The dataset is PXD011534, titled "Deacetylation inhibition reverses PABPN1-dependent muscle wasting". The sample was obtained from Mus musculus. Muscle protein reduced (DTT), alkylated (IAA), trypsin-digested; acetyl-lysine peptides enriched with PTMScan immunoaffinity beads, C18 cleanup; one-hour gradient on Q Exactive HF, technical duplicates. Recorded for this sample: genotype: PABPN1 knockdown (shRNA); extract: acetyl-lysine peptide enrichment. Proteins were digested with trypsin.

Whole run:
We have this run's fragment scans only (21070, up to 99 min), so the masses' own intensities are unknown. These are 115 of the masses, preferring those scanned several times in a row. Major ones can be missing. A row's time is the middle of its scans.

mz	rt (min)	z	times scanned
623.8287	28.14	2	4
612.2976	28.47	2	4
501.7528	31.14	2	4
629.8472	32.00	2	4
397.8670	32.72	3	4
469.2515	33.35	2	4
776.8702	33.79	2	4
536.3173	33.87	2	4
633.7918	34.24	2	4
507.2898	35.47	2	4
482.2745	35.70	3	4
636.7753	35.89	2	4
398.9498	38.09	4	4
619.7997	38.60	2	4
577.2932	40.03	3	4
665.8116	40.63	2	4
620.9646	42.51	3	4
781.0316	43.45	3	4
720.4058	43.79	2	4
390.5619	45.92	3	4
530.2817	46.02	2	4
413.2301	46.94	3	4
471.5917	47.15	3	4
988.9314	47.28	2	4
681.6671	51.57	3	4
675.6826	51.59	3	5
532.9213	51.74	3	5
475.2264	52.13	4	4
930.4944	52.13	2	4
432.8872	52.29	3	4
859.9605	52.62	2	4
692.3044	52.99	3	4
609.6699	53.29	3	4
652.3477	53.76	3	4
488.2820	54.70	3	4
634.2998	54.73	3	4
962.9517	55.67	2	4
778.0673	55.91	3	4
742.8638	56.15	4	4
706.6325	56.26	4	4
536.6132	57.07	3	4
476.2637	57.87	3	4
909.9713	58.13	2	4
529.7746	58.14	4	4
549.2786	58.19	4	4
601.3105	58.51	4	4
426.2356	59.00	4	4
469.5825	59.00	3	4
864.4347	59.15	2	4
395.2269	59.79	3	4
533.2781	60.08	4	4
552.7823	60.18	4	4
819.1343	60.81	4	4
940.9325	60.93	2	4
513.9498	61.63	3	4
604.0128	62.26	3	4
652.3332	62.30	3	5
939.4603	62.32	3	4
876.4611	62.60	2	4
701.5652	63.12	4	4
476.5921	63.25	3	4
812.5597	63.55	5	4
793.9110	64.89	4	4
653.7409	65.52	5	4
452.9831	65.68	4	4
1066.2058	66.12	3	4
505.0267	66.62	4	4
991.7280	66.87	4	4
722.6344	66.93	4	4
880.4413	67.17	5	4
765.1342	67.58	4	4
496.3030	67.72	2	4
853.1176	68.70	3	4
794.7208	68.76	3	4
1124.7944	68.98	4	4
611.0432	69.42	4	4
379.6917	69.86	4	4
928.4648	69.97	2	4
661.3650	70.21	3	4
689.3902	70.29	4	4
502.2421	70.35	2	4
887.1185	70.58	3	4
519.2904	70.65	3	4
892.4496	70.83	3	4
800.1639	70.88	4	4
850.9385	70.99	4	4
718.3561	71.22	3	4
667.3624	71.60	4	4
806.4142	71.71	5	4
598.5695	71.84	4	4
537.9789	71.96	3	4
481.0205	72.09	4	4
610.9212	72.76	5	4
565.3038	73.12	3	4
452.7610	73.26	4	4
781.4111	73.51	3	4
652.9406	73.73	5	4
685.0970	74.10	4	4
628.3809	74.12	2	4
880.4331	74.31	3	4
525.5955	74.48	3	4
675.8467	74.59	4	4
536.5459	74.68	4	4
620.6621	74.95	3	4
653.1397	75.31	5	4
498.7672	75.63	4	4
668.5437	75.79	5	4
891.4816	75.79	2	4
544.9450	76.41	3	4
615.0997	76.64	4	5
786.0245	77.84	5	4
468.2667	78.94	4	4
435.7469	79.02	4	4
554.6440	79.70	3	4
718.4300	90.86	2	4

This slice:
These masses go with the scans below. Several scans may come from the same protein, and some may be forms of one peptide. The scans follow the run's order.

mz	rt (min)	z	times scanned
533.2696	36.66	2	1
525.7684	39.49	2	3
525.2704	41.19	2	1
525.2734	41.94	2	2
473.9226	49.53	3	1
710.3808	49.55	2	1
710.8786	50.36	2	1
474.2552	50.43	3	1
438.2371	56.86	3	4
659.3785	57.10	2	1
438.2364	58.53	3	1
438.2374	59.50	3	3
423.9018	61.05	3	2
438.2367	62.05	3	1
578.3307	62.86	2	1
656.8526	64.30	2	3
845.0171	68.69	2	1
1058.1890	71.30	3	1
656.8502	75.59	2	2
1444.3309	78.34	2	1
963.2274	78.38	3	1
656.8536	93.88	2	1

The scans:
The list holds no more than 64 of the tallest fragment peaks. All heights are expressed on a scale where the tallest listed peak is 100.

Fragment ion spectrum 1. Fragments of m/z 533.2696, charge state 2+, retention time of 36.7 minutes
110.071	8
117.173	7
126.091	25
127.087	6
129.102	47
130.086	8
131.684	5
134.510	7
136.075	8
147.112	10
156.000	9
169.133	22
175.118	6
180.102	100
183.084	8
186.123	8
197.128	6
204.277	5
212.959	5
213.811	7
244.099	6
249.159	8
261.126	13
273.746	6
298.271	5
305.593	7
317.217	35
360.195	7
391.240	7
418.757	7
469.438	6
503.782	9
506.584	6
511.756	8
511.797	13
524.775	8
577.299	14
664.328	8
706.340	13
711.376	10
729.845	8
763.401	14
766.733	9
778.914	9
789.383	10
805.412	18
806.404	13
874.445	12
Assignment: LM[+15.9949]VEMEK[+42.0106]K [near certain]
Ion assignments:
| m/z | ion |
|---|---|
| 147.112 | y1 |
| 317.217 | y2 |
| 577.299 | y4 |
| 706.340 | y5 |
| 805.412 | y6 |
| 261.126 | b2 |
| 360.195 | b3 |
| 129.102 | y1-H2O |
| 130.086 | y1-NH3 |
| 197.128 | b2-CH4SO |
| 126.091 | K(ac)-NH3 immonium |

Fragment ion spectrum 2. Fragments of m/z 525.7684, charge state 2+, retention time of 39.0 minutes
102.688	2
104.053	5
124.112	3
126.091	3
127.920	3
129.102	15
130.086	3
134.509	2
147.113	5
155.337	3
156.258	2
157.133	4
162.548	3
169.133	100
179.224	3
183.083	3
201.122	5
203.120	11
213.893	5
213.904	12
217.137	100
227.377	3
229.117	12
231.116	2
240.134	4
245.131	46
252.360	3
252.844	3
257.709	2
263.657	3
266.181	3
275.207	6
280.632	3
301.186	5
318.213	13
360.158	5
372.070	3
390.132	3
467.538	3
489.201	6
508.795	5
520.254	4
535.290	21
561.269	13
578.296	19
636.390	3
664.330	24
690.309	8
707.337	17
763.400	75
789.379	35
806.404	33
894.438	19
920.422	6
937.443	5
Assignment: LMVEMEK[+43.0058]K [very likely]
Ion assignments:
| m/z | ion |
|---|---|
| 147.113 | y1 |
| 318.213 | y2 |
| 578.296 | y4 |
| 707.337 | y5 |
| 806.404 | y6 |
| 937.443 | y7 |
| 245.131 | b2 |
| 129.102 | y1-H2O |
| 130.086 | y1-NH3 |
| 301.186 | y2-NH3 |
| 561.269 | y4-NH3 |
| 690.309 | y5-NH3 |
| 789.379 | y6-NH3 |
| 920.422 | y7-NH3 |
| 217.137 | a2 |
| 201.122 | int VE-CO |
| 203.120 | int MV-CO |
| 229.117 | int VE |
| 231.116 | int MV |
| 360.158 | int MVE |
| 390.132 | int EME |
| 489.201 | int VEME |
| 104.053 | M immonium |

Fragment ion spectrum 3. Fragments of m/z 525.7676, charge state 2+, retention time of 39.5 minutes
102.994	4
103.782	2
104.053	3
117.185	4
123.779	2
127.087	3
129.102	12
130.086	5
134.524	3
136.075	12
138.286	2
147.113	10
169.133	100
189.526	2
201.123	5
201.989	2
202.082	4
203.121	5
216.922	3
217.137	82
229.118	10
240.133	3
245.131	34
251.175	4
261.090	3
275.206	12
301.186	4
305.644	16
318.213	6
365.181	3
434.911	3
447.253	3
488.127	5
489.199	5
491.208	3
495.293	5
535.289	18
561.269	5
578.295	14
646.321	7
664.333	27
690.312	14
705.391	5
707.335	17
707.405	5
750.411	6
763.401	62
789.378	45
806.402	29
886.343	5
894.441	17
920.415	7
Same precursor as scan 2 and at about the same time. The peaks in common include scan 2's b2, y1, y2, y4, y5 and y6.
Assignment: LMVEMEK[+43.0058]K [very likely]
Ion assignments:
| m/z | ion |
|---|---|
| 147.113 | y1 |
| 318.213 | y2 |
| 447.253 | y3 |
| 578.295 | y4 |
| 707.335 | y5 |
| 806.402 | y6 |
| 245.131 | b2 |
| 129.102 | y1-H2O |
| 130.086 | y1-NH3 |
| 301.186 | y2-NH3 |
| 561.269 | y4-NH3 |
| 690.312 | y5-NH3 |
| 789.378 | y6-NH3 |
| 920.415 | y7-NH3 |
| 217.137 | a2 |
| 201.123 | int VE-CO |
| 229.118 | int VE |
| 261.090 | int EM |
| 489.199 | int VEME |
| 104.053 | M immonium |

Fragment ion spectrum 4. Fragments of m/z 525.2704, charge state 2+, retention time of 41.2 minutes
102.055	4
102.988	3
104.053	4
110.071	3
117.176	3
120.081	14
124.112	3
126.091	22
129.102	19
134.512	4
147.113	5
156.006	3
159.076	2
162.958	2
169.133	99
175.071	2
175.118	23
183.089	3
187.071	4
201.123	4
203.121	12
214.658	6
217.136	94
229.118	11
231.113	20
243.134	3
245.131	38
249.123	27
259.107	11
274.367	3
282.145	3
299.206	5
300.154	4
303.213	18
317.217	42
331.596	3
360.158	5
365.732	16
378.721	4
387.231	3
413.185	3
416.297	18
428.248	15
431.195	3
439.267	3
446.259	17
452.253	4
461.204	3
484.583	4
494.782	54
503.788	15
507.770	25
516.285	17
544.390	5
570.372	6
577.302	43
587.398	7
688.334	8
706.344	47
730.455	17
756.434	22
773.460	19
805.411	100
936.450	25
Compared with scan 1, the neutral mass is about 16.00 Da lighter. Recurring here: scan 1's y1, y2, y4, y5 and y6. Shifted by that mass: scan 1's b2 to 245.131.
Assignment: LMVEMEK[+42.0106]K [near certain]
Ion assignments:
| m/z | ion |
|---|---|
| 147.113 | y1 |
| 317.217 | y2 |
| 446.259 | y3 |
| 577.302 | y4 |
| 706.344 | y5 |
| 805.411 | y6 |
| 936.450 | y7 |
| 245.131 | b2 |
| 129.102 | y1-H2O |
| 299.206 | y2-H2O |
| 428.248 | y3-H2O |
| 688.334 | y5-H2O |
| 217.136 | a2 |
| 201.123 | int VE-CO |
| 229.118 | int VE |
| 282.145 | int EK[+42.0106]-H2O |
| 300.154 | int EK[+42.0106] |
| 360.158 | int MVE |
| 413.185 | int MEK[+42.0106]-H2O |
| 431.195 | int MEK[+42.0106] |
| 102.055 | E immonium |
| 104.053 | M immonium |
| 126.091 | K(ac)-NH3 immonium |

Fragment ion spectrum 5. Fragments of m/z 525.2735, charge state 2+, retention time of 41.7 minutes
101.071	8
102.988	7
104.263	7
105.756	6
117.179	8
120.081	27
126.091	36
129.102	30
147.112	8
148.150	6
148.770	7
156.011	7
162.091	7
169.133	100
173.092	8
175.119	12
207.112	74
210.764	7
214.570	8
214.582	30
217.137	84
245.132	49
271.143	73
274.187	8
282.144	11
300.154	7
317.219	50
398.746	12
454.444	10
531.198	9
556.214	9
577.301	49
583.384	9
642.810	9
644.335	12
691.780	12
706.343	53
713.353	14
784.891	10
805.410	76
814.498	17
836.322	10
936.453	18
The same precursor as scan 4 and at about the same time. The peaks in common include that scan's b2, y1, y2, y4, y5, y6 and y7.
Assignment: LMVEMEK[+42.0106]K [very likely]
Ion assignments:
| m/z | ion |
|---|---|
| 147.112 | y1 |
| 317.219 | y2 |
| 577.301 | y4 |
| 706.343 | y5 |
| 805.410 | y6 |
| 936.453 | y7 |
| 245.132 | b2 |
| 129.102 | y1-H2O |
| 217.137 | a2 |
| 126.091 | K(ac)-NH3 immonium |

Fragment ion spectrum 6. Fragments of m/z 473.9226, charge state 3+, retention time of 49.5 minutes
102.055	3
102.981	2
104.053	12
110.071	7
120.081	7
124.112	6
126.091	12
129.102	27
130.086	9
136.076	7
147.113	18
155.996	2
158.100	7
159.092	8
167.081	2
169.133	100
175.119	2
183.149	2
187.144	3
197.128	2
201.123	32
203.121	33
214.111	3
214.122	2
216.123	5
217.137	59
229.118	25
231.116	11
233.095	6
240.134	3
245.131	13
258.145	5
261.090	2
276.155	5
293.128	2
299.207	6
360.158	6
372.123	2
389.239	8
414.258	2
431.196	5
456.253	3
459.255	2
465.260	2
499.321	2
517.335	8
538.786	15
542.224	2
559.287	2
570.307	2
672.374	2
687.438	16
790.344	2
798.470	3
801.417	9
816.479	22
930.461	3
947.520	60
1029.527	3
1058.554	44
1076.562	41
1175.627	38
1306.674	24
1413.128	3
Relative to scan 5, the neutral mass is about 370.21 Da heavier. The peaks in common include scan 5's b2 and y1. Shifted by that mass: scan 5's y2 to 687.438 (y5 here), y4 to 947.520 (y7 here), y5 to 1076.562 (y8 here), y6 to 1175.627 (y9 here), y7 to 1306.674 (y10 here).
Assignment: LMVEMEK[+42.0106]KLEK [near certain]
Ion assignments:
| m/z | ion |
|---|---|
| 147.113 | y1 |
| 276.155 | y2 |
| 389.239 | y3 |
| 517.335 | y4 |
| 687.438 | y5 |
| 816.479 | y6 |
| 947.520 | y7 |
| 1076.562 | y8 |
| 538.786 | y8++ |
| 1175.627 | y9 |
| 1306.674 | y10 |
| 245.131 | b2 |
| 129.102 | y1-H2O |
| 130.086 | y1-NH3 |
| 258.145 | y2-H2O |
| 499.321 | y4-H2O |
| 798.470 | y6-H2O |
| 465.260 | y7-H2O++ |
| 1058.554 | y8-H2O |
| 217.137 | a2 |
| 201.123 | int VE-CO |
| 203.121 | int MV-CO |
| 229.118 | int VE |
| 231.116 | int MV |
| 233.095 | int EM-CO |
| 261.090 | int EM |
| 299.207 | int K[+42.0106]K |
| 360.158 | int MVE |
| 431.196 | int MEK[+42.0106] |
| 559.287 | int MEK[+42.0106]K |
| 102.055 | E immonium |
| 104.053 | M immonium |
| 126.091 | K(ac)-NH3 immonium |

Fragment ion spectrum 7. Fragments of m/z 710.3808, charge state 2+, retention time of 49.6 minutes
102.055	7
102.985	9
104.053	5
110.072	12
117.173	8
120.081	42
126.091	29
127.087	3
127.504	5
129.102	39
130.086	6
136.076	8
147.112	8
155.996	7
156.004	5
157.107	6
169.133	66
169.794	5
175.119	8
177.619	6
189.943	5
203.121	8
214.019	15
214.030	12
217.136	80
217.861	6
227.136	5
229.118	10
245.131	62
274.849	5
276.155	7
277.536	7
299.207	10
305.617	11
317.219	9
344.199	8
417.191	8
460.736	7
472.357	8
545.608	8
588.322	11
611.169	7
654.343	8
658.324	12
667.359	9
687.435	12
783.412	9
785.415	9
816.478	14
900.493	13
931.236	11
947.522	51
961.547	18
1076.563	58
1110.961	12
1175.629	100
The same neutral mass as scan 6, in a different charge state and at about the same time. The peaks in common include scan 6's b2, y1, y2, y5, y6, y7, y8 and y9.
Assignment: LMVEMEK[+42.0106]KLEK [toss-up]; else LMVEMEKK[+42.0106]LEK [toss-up]
Localization is not certain.
Ion assignments, assuming the first:
| m/z | ion |
|---|---|
| 147.112 | y1 |
| 276.155 | y2 |
| 687.435 | y5 |
| 816.478 | y6 |
| 947.522 | y7 |
| 1076.563 | y8 |
| 1175.629 | y9 |
| 588.322 | y9++ |
| 245.131 | b2 |
| 344.199 | b3 |
| 129.102 | y1-H2O |
| 130.086 | y1-NH3 |
| 217.136 | a2 |
| 229.118 | int VE |
| 299.207 | int K[+42.0106]K |
| 102.055 | E immonium |
| 104.053 | M immonium |
| 126.091 | K(ac)-NH3 immonium |

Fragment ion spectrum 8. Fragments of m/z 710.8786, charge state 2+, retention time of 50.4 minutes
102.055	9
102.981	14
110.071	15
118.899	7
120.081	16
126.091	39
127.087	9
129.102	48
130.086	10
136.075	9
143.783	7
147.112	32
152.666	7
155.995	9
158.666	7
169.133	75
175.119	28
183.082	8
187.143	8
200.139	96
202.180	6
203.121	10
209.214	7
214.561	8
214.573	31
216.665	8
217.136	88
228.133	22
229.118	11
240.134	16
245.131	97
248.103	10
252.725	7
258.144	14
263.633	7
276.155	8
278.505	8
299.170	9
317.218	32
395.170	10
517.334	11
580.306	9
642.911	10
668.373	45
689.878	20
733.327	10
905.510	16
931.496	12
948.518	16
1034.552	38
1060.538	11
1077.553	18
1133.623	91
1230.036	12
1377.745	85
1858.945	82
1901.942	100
Assignment: LMVEMEK[+42.0106]KLEK with an M+1 precursor [toss-up]; else [+42.0106]-LMVEMEKKLEK with an M+1 precursor [long shot]
Localization is not certain.
Ion assignments, assuming the first:
| m/z | ion |
|---|---|
| 147.112 | y1 |
| 276.155 | y2 |
| 517.334 | y4 |
| 245.131 | b2 |
| 733.327 | b6 |
| 129.102 | y1-H2O |
| 130.086 | y1-NH3 |
| 258.144 | y2-H2O |
| 217.136 | a2 |
| 102.055 | E immonium |
| 126.091 | K(ac)-NH3 immonium |

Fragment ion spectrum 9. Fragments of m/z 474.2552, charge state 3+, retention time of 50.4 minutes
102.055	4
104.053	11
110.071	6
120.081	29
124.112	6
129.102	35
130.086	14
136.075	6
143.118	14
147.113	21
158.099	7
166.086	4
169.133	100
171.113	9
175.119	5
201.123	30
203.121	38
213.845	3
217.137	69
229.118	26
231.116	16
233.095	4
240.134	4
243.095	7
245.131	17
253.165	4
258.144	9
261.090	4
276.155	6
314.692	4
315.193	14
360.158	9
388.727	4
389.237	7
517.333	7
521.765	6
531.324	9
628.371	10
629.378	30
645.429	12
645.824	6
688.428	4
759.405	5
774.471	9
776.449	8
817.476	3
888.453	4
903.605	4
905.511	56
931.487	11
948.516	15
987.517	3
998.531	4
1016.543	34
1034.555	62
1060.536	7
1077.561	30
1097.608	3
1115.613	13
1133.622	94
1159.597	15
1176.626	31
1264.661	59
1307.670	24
Relative to scan 2, the neutral mass is about 370.22 Da heavier. Shared peaks include that scan's b2 and y1. Shifted by that mass: scan 2's y2 to 688.428 (y5 here), y4 to 948.516 (y7 here), y5 to 1077.561 (y8 here), y6 to 1176.626 (y9 here), y7 to 1307.670 (y10 here).
Assignment: LMVEMEK[+43.0058]KLEK [toss-up]
Ion assignments:
| m/z | ion |
|---|---|
| 147.113 | y1 |
| 276.155 | y2 |
| 389.237 | y3 |
| 517.333 | y4 |
| 688.428 | y5 |
| 817.476 | y6 |
| 948.516 | y7 |
| 1077.561 | y8 |
| 1176.626 | y9 |
| 1307.670 | y10 |
| 245.131 | b2 |
| 129.102 | y1-H2O |
| 130.086 | y1-NH3 |
| 258.144 | y2-H2O |
| 931.487 | y7-NH3 |
| 1060.536 | y8-NH3 |
| 1159.597 | y9-NH3 |
| 645.824 | y10-NH3++ |
| 217.137 | a2 |
| 360.158 | int MVE |
| 102.055 | E immonium |
| 104.053 | M immonium |

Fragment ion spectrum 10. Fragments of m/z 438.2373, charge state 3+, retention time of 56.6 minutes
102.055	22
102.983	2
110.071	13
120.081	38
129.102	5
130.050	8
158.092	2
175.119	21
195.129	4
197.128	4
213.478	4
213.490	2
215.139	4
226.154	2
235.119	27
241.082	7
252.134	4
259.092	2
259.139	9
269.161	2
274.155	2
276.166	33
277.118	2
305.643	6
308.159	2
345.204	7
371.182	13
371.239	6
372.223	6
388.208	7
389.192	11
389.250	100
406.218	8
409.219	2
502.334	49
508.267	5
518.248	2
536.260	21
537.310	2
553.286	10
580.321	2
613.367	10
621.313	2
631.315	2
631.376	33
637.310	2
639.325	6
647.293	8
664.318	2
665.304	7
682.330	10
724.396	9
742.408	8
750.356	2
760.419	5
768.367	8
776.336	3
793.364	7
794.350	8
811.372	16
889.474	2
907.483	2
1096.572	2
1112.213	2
Assignment: HPK[+43.0058]FEEILTR [very likely]
Ion assignments:
| m/z | ion |
|---|---|
| 175.119 | y1 |
| 276.166 | y2 |
| 389.250 | y3 |
| 195.129 | y3++ |
| 502.334 | y4 |
| 631.376 | y5 |
| 760.419 | y6 |
| 907.483 | y7 |
| 235.119 | b2 |
| 406.218 | b3 |
| 553.286 | b4 |
| 682.330 | b5 |
| 811.372 | b6 |
| 158.092 | y1-NH3 |
| 259.139 | y2-NH3 |
| 371.239 | y3-H2O |
| 372.223 | y3-NH3 |
| 613.367 | y5-H2O |
| 742.408 | y6-H2O |
| 889.474 | y7-H2O |
| 388.208 | b3-H2O |
| 389.192 | b3-NH3 |
| 536.260 | b4-NH3 |
| 664.318 | b5-H2O |
| 665.304 | b5-NH3 |
| 793.364 | b6-H2O |
| 794.350 | b6-NH3 |
| 197.128 | int LT-H2O |
| 215.139 | int LT |
| 241.082 | int EE-H2O |
| 259.092 | int EE |
| 269.161 | int PK[+43.0058] |
| 277.118 | int FE |
| 102.055 | E immonium |
| 110.071 | H immonium |
| 120.081 | F immonium |

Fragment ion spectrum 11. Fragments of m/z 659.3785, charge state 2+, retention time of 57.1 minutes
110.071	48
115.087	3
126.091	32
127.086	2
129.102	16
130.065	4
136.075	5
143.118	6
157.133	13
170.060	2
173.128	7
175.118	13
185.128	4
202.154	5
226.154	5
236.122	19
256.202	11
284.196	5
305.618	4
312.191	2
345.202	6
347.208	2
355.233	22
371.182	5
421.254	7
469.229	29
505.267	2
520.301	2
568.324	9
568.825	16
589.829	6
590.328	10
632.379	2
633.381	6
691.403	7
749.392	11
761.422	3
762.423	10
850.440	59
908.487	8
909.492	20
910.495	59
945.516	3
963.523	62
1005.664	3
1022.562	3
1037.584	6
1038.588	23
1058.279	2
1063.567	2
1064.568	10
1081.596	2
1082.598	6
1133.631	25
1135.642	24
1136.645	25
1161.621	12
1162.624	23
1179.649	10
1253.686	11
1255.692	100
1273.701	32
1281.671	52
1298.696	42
Assignment: AIK[+42.0106]LTVNDFVR [near certain]
Ion assignments:
| m/z | ion |
|---|---|
| 175.118 | y1 |
| 421.254 | y3 |
| 749.392 | y6 |
| 850.440 | y7 |
| 963.523 | y8 |
| 1133.631 | y9 |
| 185.128 | b2 |
| 355.233 | b3 |
| 945.516 | y8-H2O |
| 157.133 | a2 |
| 126.091 | K(ac)-NH3 immonium |
| 143.118 | K(ac) immonium |

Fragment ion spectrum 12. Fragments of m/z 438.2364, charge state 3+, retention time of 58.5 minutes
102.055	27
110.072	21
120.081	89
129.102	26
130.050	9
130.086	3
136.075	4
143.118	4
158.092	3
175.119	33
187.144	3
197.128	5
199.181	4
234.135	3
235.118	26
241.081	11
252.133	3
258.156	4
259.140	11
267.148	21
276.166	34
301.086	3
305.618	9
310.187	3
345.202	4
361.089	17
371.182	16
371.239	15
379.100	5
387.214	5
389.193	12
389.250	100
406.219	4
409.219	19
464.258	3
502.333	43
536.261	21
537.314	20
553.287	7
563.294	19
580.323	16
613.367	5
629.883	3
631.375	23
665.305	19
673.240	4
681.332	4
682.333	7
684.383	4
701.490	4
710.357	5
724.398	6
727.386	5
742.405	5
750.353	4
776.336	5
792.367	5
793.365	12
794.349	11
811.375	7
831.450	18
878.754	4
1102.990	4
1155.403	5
Same precursor as scan 10, but 2 min later. Shared peaks include that scan's b4, b5, b6, y1, y2, y3, y4 and y5.
Assignment: HPK[+43.0058]FEEILTR [very likely]
Ion assignments:
| m/z | ion |
|---|---|
| 175.119 | y1 |
| 276.166 | y2 |
| 389.250 | y3 |
| 502.333 | y4 |
| 631.375 | y5 |
| 235.118 | b2 |
| 406.219 | b3 |
| 553.287 | b4 |
| 682.333 | b5 |
| 811.375 | b6 |
| 158.092 | y1-NH3 |
| 258.156 | y2-H2O |
| 259.140 | y2-NH3 |
| 371.239 | y3-H2O |
| 613.367 | y5-H2O |
| 742.405 | y6-H2O |
| 389.193 | b3-NH3 |
| 536.261 | b4-NH3 |
| 665.305 | b5-NH3 |
| 793.365 | b6-H2O |
| 794.349 | b6-NH3 |
| 102.055 | E immonium |
| 110.072 | H immonium |
| 120.081 | F immonium |

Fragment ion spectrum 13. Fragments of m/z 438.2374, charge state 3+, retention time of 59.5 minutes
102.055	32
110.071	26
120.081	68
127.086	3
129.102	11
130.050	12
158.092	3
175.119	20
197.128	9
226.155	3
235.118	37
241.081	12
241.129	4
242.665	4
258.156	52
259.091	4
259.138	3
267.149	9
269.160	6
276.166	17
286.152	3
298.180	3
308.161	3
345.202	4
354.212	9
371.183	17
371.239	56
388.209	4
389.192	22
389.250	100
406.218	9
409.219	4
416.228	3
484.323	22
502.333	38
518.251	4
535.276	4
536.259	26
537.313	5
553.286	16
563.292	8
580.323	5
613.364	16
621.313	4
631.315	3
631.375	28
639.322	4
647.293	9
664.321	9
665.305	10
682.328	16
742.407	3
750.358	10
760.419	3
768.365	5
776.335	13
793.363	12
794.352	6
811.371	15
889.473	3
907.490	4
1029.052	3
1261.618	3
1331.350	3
Same precursor as scan 10, but 3 min later. Shared peaks include that scan's b6, y1, y2, y3, y4, y5, y6 and y7.
Assignment: HPK[+43.0058]FEEILTR [very likely]
Ion assignments:
| m/z | ion |
|---|---|
| 175.119 | y1 |
| 276.166 | y2 |
| 389.250 | y3 |
| 502.333 | y4 |
| 631.375 | y5 |
| 760.419 | y6 |
| 907.490 | y7 |
| 235.118 | b2 |
| 406.218 | b3 |
| 553.286 | b4 |
| 682.328 | b5 |
| 811.371 | b6 |
| 158.092 | y1-NH3 |
| 258.156 | y2-H2O |
| 259.138 | y2-NH3 |
| 371.239 | y3-H2O |
| 484.323 | y4-H2O |
| 242.665 | y4-H2O++ |
| 613.364 | y5-H2O |
| 742.407 | y6-H2O |
| 889.473 | y7-H2O |
| 388.209 | b3-H2O |
| 389.192 | b3-NH3 |
| 535.276 | b4-H2O |
| 536.259 | b4-NH3 |
| 664.321 | b5-H2O |
| 665.305 | b5-NH3 |
| 793.363 | b6-H2O |
| 794.352 | b6-NH3 |
| 241.081 | int EE-H2O |
| 259.091 | int EE |
| 269.160 | int PK[+43.0058] |
| 416.228 | int PK[+43.0058]F |
| 102.055 | E immonium |
| 110.071 | H immonium |
| 120.081 | F immonium |

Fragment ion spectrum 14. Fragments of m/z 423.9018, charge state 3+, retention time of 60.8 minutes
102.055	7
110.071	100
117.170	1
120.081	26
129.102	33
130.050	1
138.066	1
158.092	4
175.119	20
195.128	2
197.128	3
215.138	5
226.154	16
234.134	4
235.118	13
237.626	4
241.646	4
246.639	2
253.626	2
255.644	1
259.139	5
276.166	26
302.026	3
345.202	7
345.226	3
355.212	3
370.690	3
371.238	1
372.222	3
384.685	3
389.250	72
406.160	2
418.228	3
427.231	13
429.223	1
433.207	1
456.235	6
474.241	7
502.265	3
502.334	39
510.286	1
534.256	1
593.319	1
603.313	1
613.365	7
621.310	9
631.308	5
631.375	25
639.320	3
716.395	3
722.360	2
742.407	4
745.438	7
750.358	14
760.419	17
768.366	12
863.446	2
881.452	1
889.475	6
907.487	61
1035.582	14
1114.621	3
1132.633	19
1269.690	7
Against scan 12, this peptide measures about 43.00 Da lighter. Recurring here: scan 12's b2, y1, y2, y3, y4 and y5. Shifted by that mass: that scan's b4 to 510.286, b5 to 639.320, b6 to 768.366.
Assignment: HPKFEEILTR [near certain]
Ion assignments:
| m/z | ion |
|---|---|
| 175.119 | y1 |
| 276.166 | y2 |
| 389.250 | y3 |
| 195.128 | y3++ |
| 502.334 | y4 |
| 631.375 | y5 |
| 760.419 | y6 |
| 907.487 | y7 |
| 1035.582 | y8 |
| 1132.633 | y9 |
| 235.118 | b2 |
| 510.286 | b4 |
| 255.644 | b4++ |
| 639.320 | b5 |
| 768.366 | b6 |
| 384.685 | b6++ |
| 881.452 | b7 |
| 158.092 | y1-NH3 |
| 259.139 | y2-NH3 |
| 371.238 | y3-H2O |
| 372.222 | y3-NH3 |
| 613.365 | y5-H2O |
| 742.407 | y6-H2O |
| 889.475 | y7-H2O |
| 1114.621 | y9-H2O |
| 345.202 | b3-H2O |
| 246.639 | b4-H2O++ |
| 621.310 | b5-H2O |
| 750.358 | b6-H2O |
| 863.446 | b7-H2O |
| 418.228 | p-NH3+++ |
| 1269.690 | p |
| 197.128 | int LT-H2O |
| 215.138 | int LT |
| 226.154 | int PK |
| 406.160 | int FEE |
| 502.265 | int PKFE |
| 534.256 | int KFEE |
| 631.308 | int PKFEE |
| 102.055 | E immonium |
| 110.071 | H immonium |
| 120.081 | F immonium |

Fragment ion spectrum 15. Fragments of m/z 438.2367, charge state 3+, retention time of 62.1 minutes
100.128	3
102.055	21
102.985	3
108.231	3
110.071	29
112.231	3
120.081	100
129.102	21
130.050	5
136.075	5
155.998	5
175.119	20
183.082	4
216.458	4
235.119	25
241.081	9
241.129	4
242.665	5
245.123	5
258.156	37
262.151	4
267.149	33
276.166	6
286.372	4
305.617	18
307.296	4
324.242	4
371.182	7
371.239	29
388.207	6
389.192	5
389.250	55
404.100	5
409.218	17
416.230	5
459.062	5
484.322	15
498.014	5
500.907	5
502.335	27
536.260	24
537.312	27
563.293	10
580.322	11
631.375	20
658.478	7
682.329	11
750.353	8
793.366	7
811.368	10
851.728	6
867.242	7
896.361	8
Assignment: HPK[+42.0106]FEEILTR with an M+1 precursor [very likely]
Ion assignments:
| m/z | ion |
|---|---|
| 175.119 | y1 |
| 276.166 | y2 |
| 389.250 | y3 |
| 502.335 | y4 |
| 631.375 | y5 |
| 235.119 | b2 |
| 258.156 | y2-H2O |
| 371.239 | y3-H2O |
| 484.322 | y4-H2O |
| 242.665 | y4-H2O++ |
| 102.055 | E immonium |
| 110.071 | H immonium |
| 120.081 | F immonium |

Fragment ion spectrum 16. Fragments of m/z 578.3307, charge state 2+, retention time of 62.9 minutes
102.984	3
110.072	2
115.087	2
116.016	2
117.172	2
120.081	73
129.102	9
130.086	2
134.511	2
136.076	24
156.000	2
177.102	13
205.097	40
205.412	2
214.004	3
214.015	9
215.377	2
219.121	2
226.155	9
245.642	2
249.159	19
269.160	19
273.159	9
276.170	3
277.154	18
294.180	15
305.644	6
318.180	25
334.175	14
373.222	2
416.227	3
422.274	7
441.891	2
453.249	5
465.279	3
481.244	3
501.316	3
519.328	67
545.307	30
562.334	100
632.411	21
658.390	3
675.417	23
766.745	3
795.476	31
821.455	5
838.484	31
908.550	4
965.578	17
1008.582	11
Assignment: FGLYLPK[+43.0058]FK [very likely]
Ion assignments:
| m/z | ion |
|---|---|
| 294.180 | y2 |
| 465.279 | y3 |
| 562.334 | y4 |
| 675.417 | y5 |
| 838.484 | y6 |
| 1008.582 | y8 |
| 205.097 | b2 |
| 318.180 | b3 |
| 481.244 | b4 |
| 129.102 | y1-H2O |
| 130.086 | y1-NH3 |
| 276.170 | y2-H2O |
| 277.154 | y2-NH3 |
| 545.307 | y4-NH3 |
| 273.159 | y4-NH3++ |
| 658.390 | y5-NH3 |
| 821.455 | y6-NH3 |
| 177.102 | a2 |
| 453.249 | a4 |
| 269.160 | int PK[+43.0058] |
| 334.175 | int GLY |
| 416.227 | int PK[+43.0058]F |
| 120.081 | F immonium |
| 136.076 | Y immonium |

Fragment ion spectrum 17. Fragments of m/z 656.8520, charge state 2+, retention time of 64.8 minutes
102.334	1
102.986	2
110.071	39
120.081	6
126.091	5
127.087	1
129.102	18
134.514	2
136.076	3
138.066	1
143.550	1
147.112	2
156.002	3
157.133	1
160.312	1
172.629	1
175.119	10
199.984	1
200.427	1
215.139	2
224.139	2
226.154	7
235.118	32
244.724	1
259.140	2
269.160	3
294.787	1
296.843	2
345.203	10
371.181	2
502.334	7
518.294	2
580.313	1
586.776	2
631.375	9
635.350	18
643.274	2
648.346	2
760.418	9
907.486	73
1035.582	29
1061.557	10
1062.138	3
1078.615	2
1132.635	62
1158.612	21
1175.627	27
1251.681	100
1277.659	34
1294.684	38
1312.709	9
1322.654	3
Assignment: HPK[+42.0106]FEEILTR with an M+1 precursor [very likely]; else [+42.0106]-HPKFEEILTR with an M+1 precursor [long shot]
Localization is not certain.
Ion assignments, assuming the first:
| m/z | ion |
|---|---|
| 175.119 | y1 |
| 502.334 | y4 |
| 631.375 | y5 |
| 760.418 | y6 |
| 907.486 | y7 |
| 235.118 | b2 |
| 259.140 | y2-NH3 |
| 110.071 | H immonium |
| 120.081 | F immonium |
| 126.091 | K(ac)-NH3 immonium |

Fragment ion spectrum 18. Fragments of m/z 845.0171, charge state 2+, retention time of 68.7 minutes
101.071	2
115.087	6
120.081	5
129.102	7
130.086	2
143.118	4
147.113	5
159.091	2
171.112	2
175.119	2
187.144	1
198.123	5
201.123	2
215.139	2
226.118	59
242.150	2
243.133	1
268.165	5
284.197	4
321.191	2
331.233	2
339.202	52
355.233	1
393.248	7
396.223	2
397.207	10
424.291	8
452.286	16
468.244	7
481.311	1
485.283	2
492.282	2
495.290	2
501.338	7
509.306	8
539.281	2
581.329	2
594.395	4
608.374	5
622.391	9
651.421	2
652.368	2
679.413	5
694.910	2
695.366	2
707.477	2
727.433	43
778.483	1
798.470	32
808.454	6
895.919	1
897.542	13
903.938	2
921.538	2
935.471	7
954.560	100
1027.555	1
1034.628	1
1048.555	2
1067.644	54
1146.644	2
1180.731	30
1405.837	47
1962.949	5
Assignment: GLIPQLIGVAPEK[+42.0106]AIK [likely]; else GLLPQLLGVAPEK[+42.0106]AIK [long shot]
These differ only by I and L, which have the same mass.
Ion assignments, assuming the first:
| m/z | ion |
|---|---|
| 147.113 | y1 |
| 331.233 | y3 |
| 501.338 | y4 |
| 727.433 | y6 |
| 798.470 | y7 |
| 897.542 | y8 |
| 954.560 | y9 |
| 1067.644 | y10 |
| 1180.731 | y11 |
| 1405.837 | y13 |
| 171.112 | b2 |
| 284.197 | b3 |
| 509.306 | b5 |
| 622.391 | b6 |
| 129.102 | y1-H2O |
| 130.086 | y1-NH3 |
| 694.910 | y13-NH3++ |
| 492.282 | b5-NH3 |
| 143.118 | a2 |
| 481.311 | a5 |
| 594.395 | a6 |
| 198.123 | int PQ-CO |
| 226.118 | int PQ |
| 242.150 | int QL |
| 268.165 | int VAP |
| 339.202 | int IPQ |
| 355.233 | int QLI |
| 397.207 | int PEK[+42.0106] |
| 452.286 | int LIPQ |
| 468.244 | int APEK[+42.0106] |
| 581.329 | int PEK[+42.0106]AI |
| 608.374 | int PQLIGV |
| 101.071 | Q immonium |

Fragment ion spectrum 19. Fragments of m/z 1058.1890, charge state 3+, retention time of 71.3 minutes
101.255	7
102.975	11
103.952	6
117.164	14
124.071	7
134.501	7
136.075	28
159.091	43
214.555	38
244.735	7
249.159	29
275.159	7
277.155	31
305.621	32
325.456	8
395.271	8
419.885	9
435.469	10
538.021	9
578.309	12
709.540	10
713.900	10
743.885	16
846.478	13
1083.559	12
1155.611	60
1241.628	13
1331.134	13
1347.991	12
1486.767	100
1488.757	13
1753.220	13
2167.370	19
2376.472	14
Assignment: YLWDASVEPDPEK[+42.0106]IPSFPPDLGFPERK with an M+1 precursor [toss-up]
Ion assignments:
| m/z | ion |
|---|---|
| 846.478 | y7 |
| 1155.611 | y10 |
| 578.309 | y10++ |
| 1486.767 | y13 |
| 743.885 | y13++ |
| 277.155 | b2 |
| 249.159 | a2 |
| 136.075 | Y immonium |
| 159.091 | W immonium |

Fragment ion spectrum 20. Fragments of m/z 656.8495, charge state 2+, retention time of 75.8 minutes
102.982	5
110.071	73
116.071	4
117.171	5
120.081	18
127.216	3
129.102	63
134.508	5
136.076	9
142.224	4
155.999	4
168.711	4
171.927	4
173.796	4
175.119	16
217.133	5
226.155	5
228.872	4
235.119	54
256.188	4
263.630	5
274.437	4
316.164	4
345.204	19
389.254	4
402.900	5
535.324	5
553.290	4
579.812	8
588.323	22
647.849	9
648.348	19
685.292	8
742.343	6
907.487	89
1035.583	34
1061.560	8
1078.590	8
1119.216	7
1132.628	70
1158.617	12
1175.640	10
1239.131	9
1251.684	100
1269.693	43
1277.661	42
Same neutral mass as scan 12, in a different charge state, but 17 min later. The peaks in common include scan 12's b2, b4, y1 and y3.
Assignment: HPK[+43.0058]FEEILTR [very likely]
Ion assignments:
| m/z | ion |
|---|---|
| 175.119 | y1 |
| 389.254 | y3 |
| 907.487 | y7 |
| 1078.590 | y8 |
| 1175.640 | y9 |
| 588.323 | y9++ |
| 235.119 | b2 |
| 553.290 | b4 |
| 1061.560 | y8-NH3 |
| 1158.617 | y9-NH3 |
| 579.812 | y9-NH3++ |
| 647.849 | p-H2O++ |
| 110.071 | H immonium |
| 120.081 | F immonium |

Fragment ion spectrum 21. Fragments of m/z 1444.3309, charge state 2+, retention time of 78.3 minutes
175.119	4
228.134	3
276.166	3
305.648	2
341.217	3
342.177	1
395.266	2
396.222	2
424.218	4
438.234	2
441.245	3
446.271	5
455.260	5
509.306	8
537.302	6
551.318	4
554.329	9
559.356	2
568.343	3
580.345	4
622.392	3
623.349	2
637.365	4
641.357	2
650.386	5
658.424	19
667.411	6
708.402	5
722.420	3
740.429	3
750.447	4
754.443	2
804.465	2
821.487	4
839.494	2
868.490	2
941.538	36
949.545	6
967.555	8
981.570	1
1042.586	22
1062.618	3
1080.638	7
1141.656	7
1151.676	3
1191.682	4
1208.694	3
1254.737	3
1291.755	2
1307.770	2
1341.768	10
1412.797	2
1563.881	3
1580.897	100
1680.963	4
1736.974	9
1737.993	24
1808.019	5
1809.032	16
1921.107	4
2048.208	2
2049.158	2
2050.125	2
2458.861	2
Assignment: VGGINLLTAGALAGVPAASLVTPADVIK[+42.0106]TR [near certain]
Ion assignments:
| m/z | ion |
|---|---|
| 175.119 | y1 |
| 276.166 | y2 |
| 446.271 | y3 |
| 559.356 | y4 |
| 658.424 | y5 |
| 941.538 | y8 |
| 1042.586 | y9 |
| 1141.656 | y10 |
| 1254.737 | y11 |
| 1341.768 | y12 |
| 1412.797 | y13 |
| 1580.897 | y15 |
| 1736.974 | y17 |
| 1808.019 | y18 |
| 1921.107 | y19 |
| 2049.158 | y21 |
| 441.245 | b5 |
| 554.329 | b6 |
| 667.411 | b7 |
| 839.494 | b9 |
| 967.555 | b11 |
| 1080.638 | b12 |
| 1151.676 | b13 |
| 1208.694 | b14 |
| 1307.770 | b15 |
| 1563.881 | y15-NH3 |
| 424.218 | b5-NH3 |
| 537.302 | b6-NH3 |
| 650.386 | b7-NH3 |
| 750.447 | b8-H2O |
| 821.487 | b9-H2O |
| 949.545 | b11-H2O |
| 1062.618 | b12-H2O |
| 228.134 | int IN |
| 341.217 | int INL |
| 342.177 | int GGIN |

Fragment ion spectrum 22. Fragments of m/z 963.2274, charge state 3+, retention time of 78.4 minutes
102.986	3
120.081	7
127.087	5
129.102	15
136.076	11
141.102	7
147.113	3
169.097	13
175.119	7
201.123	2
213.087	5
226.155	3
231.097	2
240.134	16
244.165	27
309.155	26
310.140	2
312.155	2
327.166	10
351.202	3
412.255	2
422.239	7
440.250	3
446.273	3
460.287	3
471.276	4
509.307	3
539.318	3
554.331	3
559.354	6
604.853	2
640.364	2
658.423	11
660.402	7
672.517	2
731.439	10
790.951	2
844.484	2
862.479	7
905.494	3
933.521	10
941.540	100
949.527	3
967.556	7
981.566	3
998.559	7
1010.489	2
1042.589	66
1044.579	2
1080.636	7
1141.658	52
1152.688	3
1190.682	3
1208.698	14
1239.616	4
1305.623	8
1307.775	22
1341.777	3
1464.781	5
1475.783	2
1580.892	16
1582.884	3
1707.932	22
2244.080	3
Same neutral mass as scan 21, at another charge and at about the same time. The peaks in common include scan 21's y3, y4, y5, y8, y9, y10, y12 and y15.
Assignment: VGGINLLTAGALAGVPAASLVTPADVIK[+42.0106]TR [very likely]
Ion assignments:
| m/z | ion |
|---|---|
| 175.119 | y1 |
| 446.273 | y3 |
| 559.354 | y4 |
| 658.423 | y5 |
| 844.484 | y7 |
| 941.540 | y8 |
| 471.276 | y8++ |
| 1042.589 | y9 |
| 1141.658 | y10 |
| 1341.777 | y12 |
| 1580.892 | y15 |
| 790.951 | y15++ |
| 554.331 | b6 |
| 967.556 | b11 |
| 1080.636 | b12 |
| 1208.698 | b14 |
| 1307.775 | b15 |
| 1190.682 | b14-H2O |
| 129.102 | a2 |
| 141.102 | int PA-CO |
| 169.097 | int PA |
| 201.123 | int SL |
| 240.134 | int PAA |
| 327.166 | int PAAS |
| 440.250 | int PAASL |
| 539.318 | int PAASLV |

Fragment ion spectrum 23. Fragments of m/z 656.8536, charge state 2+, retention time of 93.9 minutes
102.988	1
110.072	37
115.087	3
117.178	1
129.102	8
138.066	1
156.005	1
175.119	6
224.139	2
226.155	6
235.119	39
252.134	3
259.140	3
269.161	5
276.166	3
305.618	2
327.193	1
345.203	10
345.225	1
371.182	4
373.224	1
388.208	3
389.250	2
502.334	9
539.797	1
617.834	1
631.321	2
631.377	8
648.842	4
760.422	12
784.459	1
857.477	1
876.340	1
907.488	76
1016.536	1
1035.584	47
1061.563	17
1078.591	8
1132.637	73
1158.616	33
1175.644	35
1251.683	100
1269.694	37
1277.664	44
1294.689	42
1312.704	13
Assignment: HPK[+42.0106]FEEILTR with an M+1 precursor [near certain]
Ion assignments:
| m/z | ion |
|---|---|
| 175.119 | y1 |
| 276.166 | y2 |
| 389.250 | y3 |
| 502.334 | y4 |
| 631.377 | y5 |
| 760.422 | y6 |
| 907.488 | y7 |
| 235.119 | b2 |
| 259.140 | y2-NH3 |
| 110.072 | H immonium |

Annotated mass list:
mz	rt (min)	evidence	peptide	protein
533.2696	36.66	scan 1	LM[+15.9949]VEMEK[+42.0106]K	Ckm
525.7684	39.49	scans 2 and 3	LMVEMEK[+43.0058]K	Ckm
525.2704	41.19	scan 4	LMVEMEK[+42.0106]K	Ckm
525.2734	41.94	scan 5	LMVEMEK[+42.0106]K	Ckm
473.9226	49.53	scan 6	LMVEMEK[+42.0106]KLEK	Ckm
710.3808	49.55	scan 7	LMVEMEK[+42.0106]KLEK (site uncertain)	Ckm
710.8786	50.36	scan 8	LMVEMEK[+42.0106]KLEK with an M+1 precursor (uncertain)	Ckm, if the peptide is right
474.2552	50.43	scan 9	LMVEMEK[+43.0058]KLEK (uncertain)	Ckm, if the peptide is right
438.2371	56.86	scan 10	HPK[+43.0058]FEEILTR	Ckm
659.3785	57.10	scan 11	AIK[+42.0106]LTVNDFVR	Slc25a12 (or a close relative)
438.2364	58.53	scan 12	HPK[+43.0058]FEEILTR	Ckm
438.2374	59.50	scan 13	HPK[+43.0058]FEEILTR	Ckm
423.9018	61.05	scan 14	HPKFEEILTR	Ckm
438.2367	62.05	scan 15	HPK[+42.0106]FEEILTR with an M+1 precursor	Ckm
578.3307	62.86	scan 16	FGLYLPK[+43.0058]FK	Slc25a12
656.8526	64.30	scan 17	HPK[+42.0106]FEEILTR with an M+1 precursor (site uncertain)	Ckm
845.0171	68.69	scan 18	GLIPQLIGVAPEK[+42.0106]AIK (I or L uncertain)	Slc25a12 (or a close relative)
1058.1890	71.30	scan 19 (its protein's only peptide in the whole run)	YLWDASVEPDPEK[+42.0106]IPSFPPDLGFPERK with an M+1 precursor (uncertain)	Ndufb7, if the peptide is right (rests on one peptide)
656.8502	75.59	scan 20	HPK[+43.0058]FEEILTR	Ckm
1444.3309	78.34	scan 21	VGGINLLTAGALAGVPAASLVTPADVIK[+42.0106]TR	Slc25a12
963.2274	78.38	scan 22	VGGINLLTAGALAGVPAASLVTPADVIK[+42.0106]TR	Slc25a12
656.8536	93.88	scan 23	HPK[+42.0106]FEEILTR with an M+1 precursor	Ckm

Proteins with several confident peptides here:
- Scans 1, 2, 3, 4, 5, 6, 7, 10, 12, 13, 14, 15, 17, 20 and 23: 3 peptides of Creatine kinase M-type (Ckm, P07310). These scans cover residues 305-314 and 359-369 of its 381 residues. Scans 8 and 9 may belong here too.
- Scans 11, 16, 18, 21 and 22: 4 peptides of Electrogenic aspartate/glutamate antiporter SLC25A12, mitochondrial (Slc25a12, Q8BH59). These scans cover residues 391-414, 516-545 and 653-661 of its 677 residues. 2 of the peptides could also come from a close relative.